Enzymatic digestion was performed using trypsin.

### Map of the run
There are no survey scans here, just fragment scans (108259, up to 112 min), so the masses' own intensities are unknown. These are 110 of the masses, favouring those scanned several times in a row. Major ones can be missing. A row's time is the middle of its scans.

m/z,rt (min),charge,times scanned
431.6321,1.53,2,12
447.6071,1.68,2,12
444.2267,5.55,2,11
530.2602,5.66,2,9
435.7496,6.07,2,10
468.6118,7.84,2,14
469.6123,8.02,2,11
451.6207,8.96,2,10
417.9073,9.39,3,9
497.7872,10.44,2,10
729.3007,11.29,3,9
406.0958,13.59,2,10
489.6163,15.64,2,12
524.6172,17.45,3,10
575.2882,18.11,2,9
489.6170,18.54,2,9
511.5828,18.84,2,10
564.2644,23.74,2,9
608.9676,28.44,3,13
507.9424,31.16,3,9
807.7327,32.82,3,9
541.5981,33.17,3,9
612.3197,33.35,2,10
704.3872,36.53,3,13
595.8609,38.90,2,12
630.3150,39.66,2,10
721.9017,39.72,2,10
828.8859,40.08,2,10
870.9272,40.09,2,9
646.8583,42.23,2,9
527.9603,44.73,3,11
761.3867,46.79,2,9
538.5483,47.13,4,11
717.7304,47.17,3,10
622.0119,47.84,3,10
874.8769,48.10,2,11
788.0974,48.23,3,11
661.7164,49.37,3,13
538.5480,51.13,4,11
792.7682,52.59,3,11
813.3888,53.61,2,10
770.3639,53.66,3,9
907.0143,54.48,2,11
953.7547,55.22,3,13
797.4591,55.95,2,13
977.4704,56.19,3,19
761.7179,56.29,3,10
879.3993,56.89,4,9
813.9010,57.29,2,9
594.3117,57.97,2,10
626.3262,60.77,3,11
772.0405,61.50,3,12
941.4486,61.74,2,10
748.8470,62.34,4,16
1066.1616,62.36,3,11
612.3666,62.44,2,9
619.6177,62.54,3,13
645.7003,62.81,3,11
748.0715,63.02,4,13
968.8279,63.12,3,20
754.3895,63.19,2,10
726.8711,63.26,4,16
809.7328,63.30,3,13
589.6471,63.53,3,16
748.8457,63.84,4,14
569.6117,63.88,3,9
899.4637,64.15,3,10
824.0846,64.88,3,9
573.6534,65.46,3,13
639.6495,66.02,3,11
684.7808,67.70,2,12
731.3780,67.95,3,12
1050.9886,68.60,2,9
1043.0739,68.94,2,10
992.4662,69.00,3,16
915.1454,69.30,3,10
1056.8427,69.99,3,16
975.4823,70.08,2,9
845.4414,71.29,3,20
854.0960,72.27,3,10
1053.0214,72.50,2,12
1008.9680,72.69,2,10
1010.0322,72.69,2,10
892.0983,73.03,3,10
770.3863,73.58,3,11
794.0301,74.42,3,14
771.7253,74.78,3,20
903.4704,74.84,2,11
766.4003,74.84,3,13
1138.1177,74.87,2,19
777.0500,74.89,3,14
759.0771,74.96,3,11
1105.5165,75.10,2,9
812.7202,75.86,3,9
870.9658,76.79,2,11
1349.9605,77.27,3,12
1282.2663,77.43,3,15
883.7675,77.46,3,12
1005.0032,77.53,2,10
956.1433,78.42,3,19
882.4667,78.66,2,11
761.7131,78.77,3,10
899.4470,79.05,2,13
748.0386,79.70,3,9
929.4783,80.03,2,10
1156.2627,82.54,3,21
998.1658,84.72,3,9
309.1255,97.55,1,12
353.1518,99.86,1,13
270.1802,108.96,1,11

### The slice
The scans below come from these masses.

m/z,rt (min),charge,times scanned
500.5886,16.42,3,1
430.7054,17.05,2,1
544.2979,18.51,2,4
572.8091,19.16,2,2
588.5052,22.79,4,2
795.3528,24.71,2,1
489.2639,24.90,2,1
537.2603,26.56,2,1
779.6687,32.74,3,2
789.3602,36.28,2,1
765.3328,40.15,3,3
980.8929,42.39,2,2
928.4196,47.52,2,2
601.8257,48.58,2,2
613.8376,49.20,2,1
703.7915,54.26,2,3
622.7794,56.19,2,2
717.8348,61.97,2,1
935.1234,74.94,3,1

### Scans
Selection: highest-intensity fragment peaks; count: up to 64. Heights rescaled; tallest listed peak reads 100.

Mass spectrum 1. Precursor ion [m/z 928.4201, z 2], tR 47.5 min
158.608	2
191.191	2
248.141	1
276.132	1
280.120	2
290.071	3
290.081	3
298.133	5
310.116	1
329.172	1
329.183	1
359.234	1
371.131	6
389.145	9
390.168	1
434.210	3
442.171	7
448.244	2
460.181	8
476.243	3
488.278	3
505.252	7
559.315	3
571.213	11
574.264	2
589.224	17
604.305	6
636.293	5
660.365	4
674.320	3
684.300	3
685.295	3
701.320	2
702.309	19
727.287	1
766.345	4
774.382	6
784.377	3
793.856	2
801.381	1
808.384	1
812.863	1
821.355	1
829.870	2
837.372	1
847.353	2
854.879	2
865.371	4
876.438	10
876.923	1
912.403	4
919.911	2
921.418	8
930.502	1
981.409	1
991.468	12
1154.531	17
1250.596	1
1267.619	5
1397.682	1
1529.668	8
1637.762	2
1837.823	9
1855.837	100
Leading candidate: EC(+57.02)VAEIYDTDTAEAIR (prob. 99%)
Peak identities: 290.081 b2, 359.234 y3, 371.131 b3-H2O, 389.145 b3, 442.171 b4-H2O, 460.181 b4, 488.278 y4, 559.315 y5, 571.213 b5-H2O, 589.224 b5, 660.365 y6, 684.300 b6-H2O, 702.309 b6, 837.372 a7, 847.353 b7-H2O, 854.879 y15-H2O(2+), 865.371 b7, 876.438 y8, 919.911 precursor-NH3(2+), 991.468 y9, 1154.531 y10, 1250.596 y11-NH3, 1267.619 y11, 1855.837 precursor

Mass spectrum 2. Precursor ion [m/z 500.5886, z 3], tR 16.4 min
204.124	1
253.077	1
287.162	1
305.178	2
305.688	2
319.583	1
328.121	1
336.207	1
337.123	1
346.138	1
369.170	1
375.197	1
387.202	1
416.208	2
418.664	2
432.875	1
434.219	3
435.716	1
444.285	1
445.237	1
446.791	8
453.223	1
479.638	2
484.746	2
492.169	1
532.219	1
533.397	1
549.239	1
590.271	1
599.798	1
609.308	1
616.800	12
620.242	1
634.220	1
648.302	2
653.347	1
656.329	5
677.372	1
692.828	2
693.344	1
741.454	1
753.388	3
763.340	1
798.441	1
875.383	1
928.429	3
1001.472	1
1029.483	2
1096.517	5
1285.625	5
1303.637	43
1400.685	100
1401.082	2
Leading candidate: VPAAERIDVDETGK (prob. 90%)
Peak identities: 305.178 y3, 369.170 int PAAE, 416.208 y4-H2O, 434.219 y4, 532.219 y5-NH3, 549.239 y5, 616.800 y11(2+), 763.340 y7, 1285.625 y12-H2O, 1303.637 y12, 1400.685 y13

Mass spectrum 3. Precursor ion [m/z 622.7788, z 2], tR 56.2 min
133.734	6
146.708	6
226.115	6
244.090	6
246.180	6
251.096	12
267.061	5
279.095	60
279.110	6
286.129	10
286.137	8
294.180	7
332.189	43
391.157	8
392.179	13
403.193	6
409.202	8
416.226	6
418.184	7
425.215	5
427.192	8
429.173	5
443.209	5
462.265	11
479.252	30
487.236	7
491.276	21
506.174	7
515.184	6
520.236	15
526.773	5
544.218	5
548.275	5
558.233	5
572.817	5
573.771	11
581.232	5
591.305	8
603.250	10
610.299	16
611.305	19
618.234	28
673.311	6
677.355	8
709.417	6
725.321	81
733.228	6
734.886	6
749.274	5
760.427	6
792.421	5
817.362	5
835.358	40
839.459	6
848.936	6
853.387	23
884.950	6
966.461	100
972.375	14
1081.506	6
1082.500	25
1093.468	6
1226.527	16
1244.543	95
Leading candidate: YDLQDMFGAGK (prob. 99%)
Peak identities: 244.090 int QD, 251.096 a2, 279.095 b2, 332.189 y4, 392.179 b3, 418.184 y8-H2O(2+), 427.192 y8(2+), 479.252 y5, 520.236 b4, 610.299 y6, 618.234 b5-NH3, 725.321 y7, 749.274 b6-NH3, 835.358 y8-H2O, 853.387 y8, 966.461 y9, 1081.506 y10, 1244.543 precursor

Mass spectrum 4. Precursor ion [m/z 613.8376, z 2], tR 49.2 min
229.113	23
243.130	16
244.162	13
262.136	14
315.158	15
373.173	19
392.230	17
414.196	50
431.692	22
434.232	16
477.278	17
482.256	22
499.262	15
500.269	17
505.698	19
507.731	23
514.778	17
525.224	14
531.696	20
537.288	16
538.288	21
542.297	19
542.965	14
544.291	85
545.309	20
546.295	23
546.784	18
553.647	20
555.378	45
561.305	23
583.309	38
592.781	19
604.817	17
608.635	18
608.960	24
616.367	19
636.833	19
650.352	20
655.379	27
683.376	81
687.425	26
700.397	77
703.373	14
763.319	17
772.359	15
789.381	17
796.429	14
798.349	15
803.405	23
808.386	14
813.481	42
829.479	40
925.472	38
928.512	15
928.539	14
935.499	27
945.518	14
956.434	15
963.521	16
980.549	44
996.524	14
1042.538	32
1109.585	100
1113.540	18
Leading candidate: ALDNIRPSLEV (prob. 99%)
Peak identities: 229.113 y2-H2O, 414.196 b4, 434.232 b8(2+), 482.256 b9-NH3(2+), 544.291 y5, 546.295 b10-H2O(2+), 546.784 b10-NH3(2+), 655.379 a6, 683.376 b6, 700.397 y6, 813.481 y7, 963.521 b9-NH3, 980.549 b9, 1042.538 y9, 1109.585 b10

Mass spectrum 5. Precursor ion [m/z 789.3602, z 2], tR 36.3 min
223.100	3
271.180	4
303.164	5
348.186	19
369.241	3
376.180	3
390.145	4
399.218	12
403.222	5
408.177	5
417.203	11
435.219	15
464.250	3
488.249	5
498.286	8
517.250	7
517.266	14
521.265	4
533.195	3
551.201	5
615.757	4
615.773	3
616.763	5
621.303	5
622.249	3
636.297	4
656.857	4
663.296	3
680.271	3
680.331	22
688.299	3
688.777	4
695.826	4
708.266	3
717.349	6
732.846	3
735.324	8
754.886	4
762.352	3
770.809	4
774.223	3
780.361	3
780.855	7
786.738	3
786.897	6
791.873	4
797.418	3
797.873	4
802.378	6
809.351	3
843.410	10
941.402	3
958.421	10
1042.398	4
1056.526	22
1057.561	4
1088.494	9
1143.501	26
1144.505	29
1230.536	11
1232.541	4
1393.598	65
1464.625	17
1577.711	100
Leading candidate: IAYSGGADYYNIDR (prob. 99%)
Peak identities: 348.186 b3, 403.222 y3, 417.203 b4-H2O, 435.219 b4, 517.266 y4, 615.773 y11(2+), 663.296 y5-NH3, 680.331 y5, 688.299 y12-H2O(2+), 688.777 y12-NH3(2+), 735.324 b8, 780.361 precursor-H2O(2+), 780.855 precursor-NH3(2+), 843.410 y6, 941.402 y7-NH3, 958.421 y7, 1143.501 y10, 1144.505 y10+i, 1230.536 y11, 1393.598 y12, 1464.625 y13, 1577.711 precursor

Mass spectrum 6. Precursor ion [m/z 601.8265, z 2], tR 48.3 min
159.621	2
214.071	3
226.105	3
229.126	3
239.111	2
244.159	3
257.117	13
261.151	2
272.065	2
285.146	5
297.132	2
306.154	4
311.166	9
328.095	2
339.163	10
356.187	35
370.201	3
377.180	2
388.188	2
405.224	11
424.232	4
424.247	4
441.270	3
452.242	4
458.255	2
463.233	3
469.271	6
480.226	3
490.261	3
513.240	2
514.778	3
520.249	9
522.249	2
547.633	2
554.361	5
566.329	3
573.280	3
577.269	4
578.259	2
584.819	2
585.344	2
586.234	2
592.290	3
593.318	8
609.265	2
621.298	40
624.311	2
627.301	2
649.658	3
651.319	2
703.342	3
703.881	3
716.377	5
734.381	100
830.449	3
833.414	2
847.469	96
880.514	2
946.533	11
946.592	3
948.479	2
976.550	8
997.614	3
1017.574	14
Leading candidate: ANALVLTDVMR (prob. 99%)
Peak identities: 229.126 a3, 239.111 b3-H2O, 257.117 b3, 306.154 y2, 370.201 b4, 405.224 y3, 452.242 b5-NH3, 469.271 b5, 520.249 y4, 593.318 precursor-NH3(2+), 621.298 y5, 716.377 y6-H2O, 734.381 y6, 946.533 y8, 1017.574 y9

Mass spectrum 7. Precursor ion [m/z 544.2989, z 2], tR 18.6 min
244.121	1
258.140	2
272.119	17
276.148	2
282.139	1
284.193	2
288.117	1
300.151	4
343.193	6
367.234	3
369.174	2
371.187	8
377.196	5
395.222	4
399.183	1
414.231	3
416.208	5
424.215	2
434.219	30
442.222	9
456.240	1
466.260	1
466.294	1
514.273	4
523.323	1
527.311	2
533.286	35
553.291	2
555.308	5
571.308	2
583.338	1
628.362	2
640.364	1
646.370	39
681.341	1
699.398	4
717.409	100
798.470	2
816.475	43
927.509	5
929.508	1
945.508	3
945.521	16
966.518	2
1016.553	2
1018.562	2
Leading candidate: AAEVALVGTEK (prob. 99%)
Peak identities: 258.140 y2-H2O, 272.119 b3, 276.148 y2, 282.139 int AEV-H2O, 284.193 int VAL, 288.117 int GTE, 300.151 int AEV, 343.193 a4, 371.187 b4, 377.196 y3, 414.231 a5, 416.208 y4-H2O, 424.215 b5-H2O, 434.219 y4, 442.222 b5, 527.311 a6, 533.286 y5, 555.308 b6, 628.362 y6-H2O, 646.370 y6, 699.398 y7-H2O, 717.409 y7, 798.470 y8-H2O, 816.475 y8, 927.509 y9-H2O, 945.521 y9, 1016.553 y10

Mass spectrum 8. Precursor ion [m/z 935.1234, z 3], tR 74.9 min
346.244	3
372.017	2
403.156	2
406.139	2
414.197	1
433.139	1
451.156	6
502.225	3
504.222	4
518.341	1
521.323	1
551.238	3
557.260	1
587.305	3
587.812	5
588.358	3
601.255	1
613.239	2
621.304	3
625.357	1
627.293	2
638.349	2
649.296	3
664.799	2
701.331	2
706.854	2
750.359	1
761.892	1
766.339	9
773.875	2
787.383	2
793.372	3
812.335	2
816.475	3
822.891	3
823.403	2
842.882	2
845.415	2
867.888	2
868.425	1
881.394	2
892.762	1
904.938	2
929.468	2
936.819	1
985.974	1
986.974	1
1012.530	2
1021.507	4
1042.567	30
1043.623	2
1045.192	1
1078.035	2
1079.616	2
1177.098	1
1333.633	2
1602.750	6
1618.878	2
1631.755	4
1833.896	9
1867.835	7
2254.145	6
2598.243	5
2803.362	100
Leading candidate: FGMDVVLAHPEGYDVMPEVEEIAKK (prob. 99%)
Peak identities: 346.244 y3, 451.156 b4, 587.305 y10(2+), 588.358 y5, 621.304 a6, 627.293 b12(2+), 649.296 b6, 766.339 b14(2+), 816.475 y7, 881.394 b16(2+), 929.468 precursor-NH3(3+), 985.974 y17(2+), 1021.507 y18(2+), 1042.567 y9, 1078.035 y19(2+), 1177.098 y21(2+), 1833.896 y16, 2254.145 y20

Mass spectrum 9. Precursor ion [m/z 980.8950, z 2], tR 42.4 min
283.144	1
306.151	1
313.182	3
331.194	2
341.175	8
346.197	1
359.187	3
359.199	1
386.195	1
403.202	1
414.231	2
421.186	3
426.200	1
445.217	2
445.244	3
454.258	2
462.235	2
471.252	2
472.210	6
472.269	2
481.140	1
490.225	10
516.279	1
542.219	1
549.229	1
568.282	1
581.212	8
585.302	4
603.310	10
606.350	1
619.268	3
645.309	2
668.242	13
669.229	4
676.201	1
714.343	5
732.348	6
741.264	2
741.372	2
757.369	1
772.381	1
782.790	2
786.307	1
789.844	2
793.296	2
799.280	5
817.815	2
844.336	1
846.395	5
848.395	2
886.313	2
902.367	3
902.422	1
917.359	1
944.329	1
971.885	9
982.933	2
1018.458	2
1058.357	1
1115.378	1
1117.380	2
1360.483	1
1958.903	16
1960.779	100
Leading candidate: SASLMLENGDGSMSC(+57.02)DMR (prob. 99%)
Peak identities: 306.151 y2, 331.194 a4, 341.175 b4-H2O, 359.187 b4, 421.186 y3, 445.244 int SLML, 462.235 a5, 472.210 b5-H2O, 490.225 b5, 581.212 y4, 585.302 b6-H2O, 603.310 b6, 668.242 y5, 714.343 b7-H2O, 732.348 b7, 799.280 y6, 846.395 b8, 886.313 y7, 971.885 precursor-H2O(2+), 1058.357 y9, 1115.378 y10

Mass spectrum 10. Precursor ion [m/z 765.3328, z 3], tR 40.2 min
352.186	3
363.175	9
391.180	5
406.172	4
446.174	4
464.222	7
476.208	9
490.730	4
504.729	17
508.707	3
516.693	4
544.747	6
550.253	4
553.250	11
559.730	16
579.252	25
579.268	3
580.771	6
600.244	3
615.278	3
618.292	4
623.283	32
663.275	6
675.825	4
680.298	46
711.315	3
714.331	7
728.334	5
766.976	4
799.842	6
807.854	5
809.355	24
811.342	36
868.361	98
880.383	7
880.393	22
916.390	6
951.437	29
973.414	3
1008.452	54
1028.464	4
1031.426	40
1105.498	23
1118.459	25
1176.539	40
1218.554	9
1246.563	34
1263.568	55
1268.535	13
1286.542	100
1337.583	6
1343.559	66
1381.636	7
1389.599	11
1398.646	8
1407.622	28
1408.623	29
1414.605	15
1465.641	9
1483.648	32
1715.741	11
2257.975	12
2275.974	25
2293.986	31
Leading candidate: TLHPDNMAAGPASYGMTDTMGR (prob. 99%)
Peak identities: 363.175 y3, 406.172 y7(2+), 464.222 y4, 476.208 int PASYG, 504.729 b10(2+), 544.747 b11-NH3(2+), 553.250 b11(2+), 559.730 y10(2+), 579.252 y5, 600.244 int PDNMAA, 623.283 b13-H2O(2+), 663.275 y6-NH3, 680.298 y6, 799.842 y16-H2O(2+), 807.854 b16(2+), 809.355 b7, 811.342 y7, 868.361 y8, 880.393 b8, 951.437 b9, 1008.452 b10, 1031.426 y9, 1105.498 b11, 1118.459 y10, 1176.539 b12, 1263.568 b13, 1268.535 y12-H2O, 1286.542 y12, 1343.559 y13, 1408.623 b14-H2O, 1414.605 y14, 1465.641 b15-H2O, 1483.648 b15, 1715.741 b17, 2293.986 precursor

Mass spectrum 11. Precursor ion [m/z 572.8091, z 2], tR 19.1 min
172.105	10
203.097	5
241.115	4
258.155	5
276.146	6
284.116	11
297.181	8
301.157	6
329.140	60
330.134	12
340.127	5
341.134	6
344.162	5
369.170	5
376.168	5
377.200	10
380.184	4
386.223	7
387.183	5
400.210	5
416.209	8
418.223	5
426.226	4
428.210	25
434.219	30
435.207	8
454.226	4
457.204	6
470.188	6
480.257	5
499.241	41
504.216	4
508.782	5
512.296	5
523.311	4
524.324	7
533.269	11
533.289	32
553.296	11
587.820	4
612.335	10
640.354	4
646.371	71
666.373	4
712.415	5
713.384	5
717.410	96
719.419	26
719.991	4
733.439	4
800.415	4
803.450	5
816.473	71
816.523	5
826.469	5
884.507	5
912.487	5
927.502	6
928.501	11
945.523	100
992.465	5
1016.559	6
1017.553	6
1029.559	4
Compared with scan 7, this peptide measures about 57.02 Da heavier. The peaks in common include that scan's y3, y4, y5, y6, y7, y8, y9 and y10. Shifted by that mass: scan 7's b3 to 329.140, b4 to 428.210, b5 to 499.241, b6 to 612.335.
Leading candidate: (+57.02)-AAEVALVGTEK (prob. 90%)
Peak identities: 172.105 a2, 329.140 b3, 377.200 y3, 387.183 int VGTE, 416.209 y4-H2O, 428.210 b4, 434.219 y4, 499.241 b5, 508.782 y10(2+), 533.289 y5, 612.335 b6, 646.371 y6, 717.410 y7, 816.473 y8, 927.502 y9-H2O, 928.501 y9-NH3, 945.523 y9, 1016.559 y10, 1017.553 y10+i

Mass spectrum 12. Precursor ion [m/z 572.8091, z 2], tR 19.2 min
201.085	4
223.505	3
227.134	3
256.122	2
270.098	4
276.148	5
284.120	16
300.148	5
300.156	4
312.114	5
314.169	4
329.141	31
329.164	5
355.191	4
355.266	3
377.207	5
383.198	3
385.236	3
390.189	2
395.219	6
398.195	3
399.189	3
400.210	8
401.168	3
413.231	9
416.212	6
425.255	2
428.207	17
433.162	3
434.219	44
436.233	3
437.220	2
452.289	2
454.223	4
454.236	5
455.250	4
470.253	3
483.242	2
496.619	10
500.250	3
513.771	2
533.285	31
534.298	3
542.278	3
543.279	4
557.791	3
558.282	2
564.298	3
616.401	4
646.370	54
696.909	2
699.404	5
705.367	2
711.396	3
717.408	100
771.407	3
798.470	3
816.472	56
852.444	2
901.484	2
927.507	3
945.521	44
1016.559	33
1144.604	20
The same precursor as scan 11 and at about the same time. Shared peaks include that scan's y3, y4, y5, y6, y7, y8, y9 and y10.
Leading candidate: (+57.02)-AAEVALVGTEK (prob. 85%)
Peak identities: 201.085 int AE, 276.148 y2, 329.141 b3, 377.207 y3, 416.212 y4-H2O, 428.207 b4, 434.219 y4, 533.285 y5, 564.298 precursor-NH3(2+), 646.370 y6, 699.404 y7-H2O, 711.396 b7, 717.408 y7, 798.470 y8-H2O, 816.472 y8, 927.507 y9-H2O, 945.521 y9, 1016.559 y10, 1144.604 precursor

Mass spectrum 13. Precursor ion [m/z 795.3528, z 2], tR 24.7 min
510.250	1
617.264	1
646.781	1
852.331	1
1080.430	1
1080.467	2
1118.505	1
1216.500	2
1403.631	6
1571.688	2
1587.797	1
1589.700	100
Leading candidate: ADLGDHDENISFEK (prob. 90%)
Peak identities: 510.250 y4, 617.264 y10(2+), 1080.467 b10, 1118.505 y9, 1216.500 y10-NH3, 1403.631 y12, 1589.700 precursor

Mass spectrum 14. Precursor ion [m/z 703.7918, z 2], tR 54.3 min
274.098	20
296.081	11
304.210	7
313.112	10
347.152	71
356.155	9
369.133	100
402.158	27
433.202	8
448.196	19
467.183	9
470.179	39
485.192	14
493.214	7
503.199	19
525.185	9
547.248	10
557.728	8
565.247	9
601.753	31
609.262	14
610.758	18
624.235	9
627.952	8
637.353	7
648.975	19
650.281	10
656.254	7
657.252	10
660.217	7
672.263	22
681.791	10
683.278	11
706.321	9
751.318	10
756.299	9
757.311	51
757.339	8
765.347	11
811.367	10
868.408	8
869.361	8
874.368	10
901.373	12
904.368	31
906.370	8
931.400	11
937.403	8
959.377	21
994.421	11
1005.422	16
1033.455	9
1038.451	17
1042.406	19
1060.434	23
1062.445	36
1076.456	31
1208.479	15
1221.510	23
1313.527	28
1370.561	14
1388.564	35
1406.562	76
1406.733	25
Leading candidate: no reliable match

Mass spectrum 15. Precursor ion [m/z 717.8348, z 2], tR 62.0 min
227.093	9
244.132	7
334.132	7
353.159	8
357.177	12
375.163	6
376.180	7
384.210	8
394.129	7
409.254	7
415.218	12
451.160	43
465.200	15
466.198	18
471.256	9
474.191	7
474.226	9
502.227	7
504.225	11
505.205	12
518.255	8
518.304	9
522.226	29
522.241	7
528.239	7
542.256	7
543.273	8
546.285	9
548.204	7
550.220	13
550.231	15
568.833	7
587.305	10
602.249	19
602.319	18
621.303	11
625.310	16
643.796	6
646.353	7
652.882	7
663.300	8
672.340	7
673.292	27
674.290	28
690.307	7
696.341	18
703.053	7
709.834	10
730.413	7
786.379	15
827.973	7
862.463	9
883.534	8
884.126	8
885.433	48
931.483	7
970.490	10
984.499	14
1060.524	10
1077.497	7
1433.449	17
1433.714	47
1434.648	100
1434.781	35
Against scan 8, this peptide measures about 1368.69 Da lighter. Recurring here: that scan's b4. Shifted by that mass: that scan's y16 to 465.200 (y4 here), y20 to 885.433 (y8 here).
Leading candidate: FGMDVVLAHPEGY (prob. 99%)
Peak identities: 451.160 b4, 465.200 y4, 550.231 b5, 602.249 y5, 673.292 y6, 786.379 y7, 885.433 y8, 970.490 b9, 984.499 y9

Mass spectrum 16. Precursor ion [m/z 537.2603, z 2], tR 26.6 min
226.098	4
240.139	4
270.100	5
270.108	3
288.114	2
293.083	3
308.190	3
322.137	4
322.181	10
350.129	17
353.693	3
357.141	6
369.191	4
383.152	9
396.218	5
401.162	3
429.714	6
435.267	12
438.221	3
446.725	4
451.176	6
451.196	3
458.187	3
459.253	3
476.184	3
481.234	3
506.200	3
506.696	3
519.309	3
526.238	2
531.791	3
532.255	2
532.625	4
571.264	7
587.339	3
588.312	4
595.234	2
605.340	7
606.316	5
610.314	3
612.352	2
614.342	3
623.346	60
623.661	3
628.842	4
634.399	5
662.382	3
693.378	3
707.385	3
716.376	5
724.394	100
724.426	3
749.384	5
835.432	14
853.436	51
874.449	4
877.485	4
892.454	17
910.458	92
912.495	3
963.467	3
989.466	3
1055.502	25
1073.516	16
Leading candidate: YGETSTLFR (prob. 99%)
Peak identities: 322.137 a3, 322.181 y2, 350.129 b3, 353.693 y6-H2O(2+), 435.267 y3, 446.725 y8-H2O(2+), 451.176 b4, 605.340 y5-H2O, 606.316 y5-NH3, 623.346 y5, 724.394 y6, 835.432 y7-H2O, 853.436 y7, 892.454 y8-H2O, 910.458 y8, 1073.516 precursor

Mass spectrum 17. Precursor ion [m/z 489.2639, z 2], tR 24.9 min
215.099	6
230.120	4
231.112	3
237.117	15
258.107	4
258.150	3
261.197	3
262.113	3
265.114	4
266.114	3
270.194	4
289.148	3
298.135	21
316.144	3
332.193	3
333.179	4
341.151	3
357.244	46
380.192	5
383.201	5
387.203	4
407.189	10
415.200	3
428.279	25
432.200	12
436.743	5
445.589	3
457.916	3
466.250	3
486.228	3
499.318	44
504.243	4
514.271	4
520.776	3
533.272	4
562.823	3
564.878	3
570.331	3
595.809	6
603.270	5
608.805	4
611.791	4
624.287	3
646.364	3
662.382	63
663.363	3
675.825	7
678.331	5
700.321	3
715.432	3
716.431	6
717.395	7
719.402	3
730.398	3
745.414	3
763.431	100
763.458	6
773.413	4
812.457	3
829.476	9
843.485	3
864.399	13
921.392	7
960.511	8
Leading candidate: DVTYAAPLK (prob. 99%)
Peak identities: 215.099 b2, 265.114 int TY, 298.135 b3-H2O, 316.144 b3, 357.244 y3, 407.189 int TYAA, 428.279 y4, 499.318 y5, 603.270 b6-H2O, 662.382 y6, 700.321 b7-H2O, 745.414 y7-H2O, 763.431 y7

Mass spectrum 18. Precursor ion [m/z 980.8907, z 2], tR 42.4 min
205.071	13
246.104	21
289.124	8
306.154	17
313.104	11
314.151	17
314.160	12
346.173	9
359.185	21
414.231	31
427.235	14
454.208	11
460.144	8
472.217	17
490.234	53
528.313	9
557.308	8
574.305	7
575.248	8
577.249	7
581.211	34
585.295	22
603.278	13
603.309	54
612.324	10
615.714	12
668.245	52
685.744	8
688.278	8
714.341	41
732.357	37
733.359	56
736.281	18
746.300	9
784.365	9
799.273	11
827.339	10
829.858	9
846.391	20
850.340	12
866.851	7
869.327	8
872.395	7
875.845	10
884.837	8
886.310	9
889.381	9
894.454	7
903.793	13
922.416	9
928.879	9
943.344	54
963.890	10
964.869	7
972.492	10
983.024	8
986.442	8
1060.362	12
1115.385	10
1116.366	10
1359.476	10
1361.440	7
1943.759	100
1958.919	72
The same precursor as scan 9 and at about the same time. Shared peaks include scan 9's b7, b8, y2, y4, y5, y6, y7 and y10.
Leading candidate: SASLMLENGDGSMSC(+57.02)DMR (prob. 99%)
Peak identities: 246.104 b3, 306.154 y2, 359.185 b4, 472.217 b5-H2O, 490.234 b5, 581.211 y4, 585.295 b6-H2O, 603.309 b6, 668.245 y5, 714.341 b7-H2O, 732.357 b7, 736.281 y13(2+), 799.273 y6, 846.391 b8, 886.310 y7, 928.879 y17-NH3(2+), 943.344 y8, 1115.385 y10

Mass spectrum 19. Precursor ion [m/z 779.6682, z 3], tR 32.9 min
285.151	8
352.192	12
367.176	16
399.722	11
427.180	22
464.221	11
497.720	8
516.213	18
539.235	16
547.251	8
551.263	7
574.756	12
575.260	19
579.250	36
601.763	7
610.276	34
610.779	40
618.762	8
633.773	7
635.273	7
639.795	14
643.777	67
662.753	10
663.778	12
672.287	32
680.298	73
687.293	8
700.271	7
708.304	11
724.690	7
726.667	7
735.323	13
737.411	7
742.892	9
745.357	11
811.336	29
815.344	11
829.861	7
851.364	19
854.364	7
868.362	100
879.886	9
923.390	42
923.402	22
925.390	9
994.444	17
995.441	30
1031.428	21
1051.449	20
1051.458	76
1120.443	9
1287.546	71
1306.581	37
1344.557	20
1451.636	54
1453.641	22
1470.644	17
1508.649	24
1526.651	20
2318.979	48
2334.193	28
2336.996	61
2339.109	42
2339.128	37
Leading candidate: no peptide assigned

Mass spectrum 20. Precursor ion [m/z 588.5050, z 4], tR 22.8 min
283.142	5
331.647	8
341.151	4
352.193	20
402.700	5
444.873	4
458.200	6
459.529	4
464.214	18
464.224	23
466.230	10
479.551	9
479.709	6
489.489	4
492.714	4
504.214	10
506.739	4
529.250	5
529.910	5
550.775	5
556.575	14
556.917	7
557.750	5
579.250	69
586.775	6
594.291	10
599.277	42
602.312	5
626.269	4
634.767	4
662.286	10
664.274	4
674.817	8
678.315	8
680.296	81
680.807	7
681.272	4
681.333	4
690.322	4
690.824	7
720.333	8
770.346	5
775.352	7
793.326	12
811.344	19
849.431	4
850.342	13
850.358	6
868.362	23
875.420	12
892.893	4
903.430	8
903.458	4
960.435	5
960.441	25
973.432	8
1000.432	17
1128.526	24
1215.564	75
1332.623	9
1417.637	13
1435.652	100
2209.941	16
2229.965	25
Leading candidate: TLHPDNM(+57.02)AAGPASYGMTDTMGR (prob. 35%)
Peak identities: 331.647 y6-H2O(2+), 352.193 b3, 464.224 y4, 579.250 y5, 634.767 y12-H2O(2+), 662.286 y6-H2O, 678.315 b6, 680.296 y6, 793.326 y7-H2O, 811.344 y7, 850.358 y8-H2O, 868.362 y8, 1000.432 y19(2+), 1215.564 b12-H2O

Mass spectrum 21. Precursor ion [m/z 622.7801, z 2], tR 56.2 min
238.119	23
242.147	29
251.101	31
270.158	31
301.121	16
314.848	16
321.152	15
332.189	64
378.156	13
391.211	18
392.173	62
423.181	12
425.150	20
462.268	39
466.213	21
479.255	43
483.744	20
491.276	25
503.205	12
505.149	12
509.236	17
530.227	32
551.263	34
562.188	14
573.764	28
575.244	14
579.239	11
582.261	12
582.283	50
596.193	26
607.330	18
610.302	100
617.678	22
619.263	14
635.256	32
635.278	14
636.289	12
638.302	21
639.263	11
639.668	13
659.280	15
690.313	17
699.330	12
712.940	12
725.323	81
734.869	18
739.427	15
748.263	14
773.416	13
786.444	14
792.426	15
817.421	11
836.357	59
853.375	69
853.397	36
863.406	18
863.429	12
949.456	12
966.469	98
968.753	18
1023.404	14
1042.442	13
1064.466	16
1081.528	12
Same precursor as scan 3 and at about the same time. The peaks in common include that scan's y4, y5, y6, y7, y8 and y9.
Leading candidate: YDLQDMFGAGK (prob. 99%)
Peak identities: 251.101 a2, 332.189 y4, 479.255 y5, 483.744 y9(2+), 503.205 b4-NH3, 610.302 y6, 635.278 b5, 725.323 y7, 836.357 y8-NH3, 853.397 y8, 949.456 y9-NH3, 966.469 y9, 1023.404 b9-H2O, 1064.466 y10-NH3

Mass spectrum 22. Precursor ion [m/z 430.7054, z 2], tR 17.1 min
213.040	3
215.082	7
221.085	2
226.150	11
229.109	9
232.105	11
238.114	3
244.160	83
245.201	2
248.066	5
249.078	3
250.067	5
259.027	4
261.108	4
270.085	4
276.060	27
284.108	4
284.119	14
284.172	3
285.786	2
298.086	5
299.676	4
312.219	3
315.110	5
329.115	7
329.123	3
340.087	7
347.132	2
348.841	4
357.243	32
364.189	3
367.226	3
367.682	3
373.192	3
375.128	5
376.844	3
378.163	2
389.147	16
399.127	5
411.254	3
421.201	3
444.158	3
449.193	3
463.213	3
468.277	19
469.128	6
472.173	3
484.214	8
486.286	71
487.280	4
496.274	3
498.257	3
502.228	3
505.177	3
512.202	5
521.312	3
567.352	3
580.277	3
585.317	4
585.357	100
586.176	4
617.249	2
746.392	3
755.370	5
Leading candidate: DC(+57.02)VELPK (prob. 90%)
Peak identities: 226.150 y2-H2O, 244.160 y2, 248.066 a2, 276.060 b2, 284.172 y5-H2O(2+), 347.132 a3, 357.243 y3, 364.189 y6-H2O(2+), 373.192 y6(2+), 375.128 b3, 468.277 y4-H2O, 486.286 y4, 502.228 int C(+57.02)VEL, 585.357 y5, 617.249 b5

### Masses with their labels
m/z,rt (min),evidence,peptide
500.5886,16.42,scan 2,VPAAERIDVDETGK
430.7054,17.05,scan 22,DC(+57.02)VELPK
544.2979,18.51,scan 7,AAEVALVGTEK
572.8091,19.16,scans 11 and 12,(+57.02)-AAEVALVGTEK
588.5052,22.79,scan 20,TLHPDNM(+57.02)AAGPASYGMTDTMGR (only a guess)
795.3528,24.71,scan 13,ADLGDHDENISFEK
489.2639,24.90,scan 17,DVTYAAPLK
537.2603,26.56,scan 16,YGETSTLFR
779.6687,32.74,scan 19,not assigned
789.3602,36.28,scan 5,IAYSGGADYYNIDR
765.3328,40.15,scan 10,TLHPDNMAAGPASYGMTDTMGR
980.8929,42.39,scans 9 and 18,SASLMLENGDGSMSC(+57.02)DMR
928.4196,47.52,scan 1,EC(+57.02)VAEIYDTDTAEAIR
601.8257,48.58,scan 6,ANALVLTDVMR
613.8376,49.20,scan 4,ALDNIRPSLEV
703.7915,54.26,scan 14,not assigned
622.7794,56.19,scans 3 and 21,YDLQDMFGAGK
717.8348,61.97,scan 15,FGMDVVLAHPEGY
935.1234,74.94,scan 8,FGMDVVLAHPEGYDVMPEVEEIAKK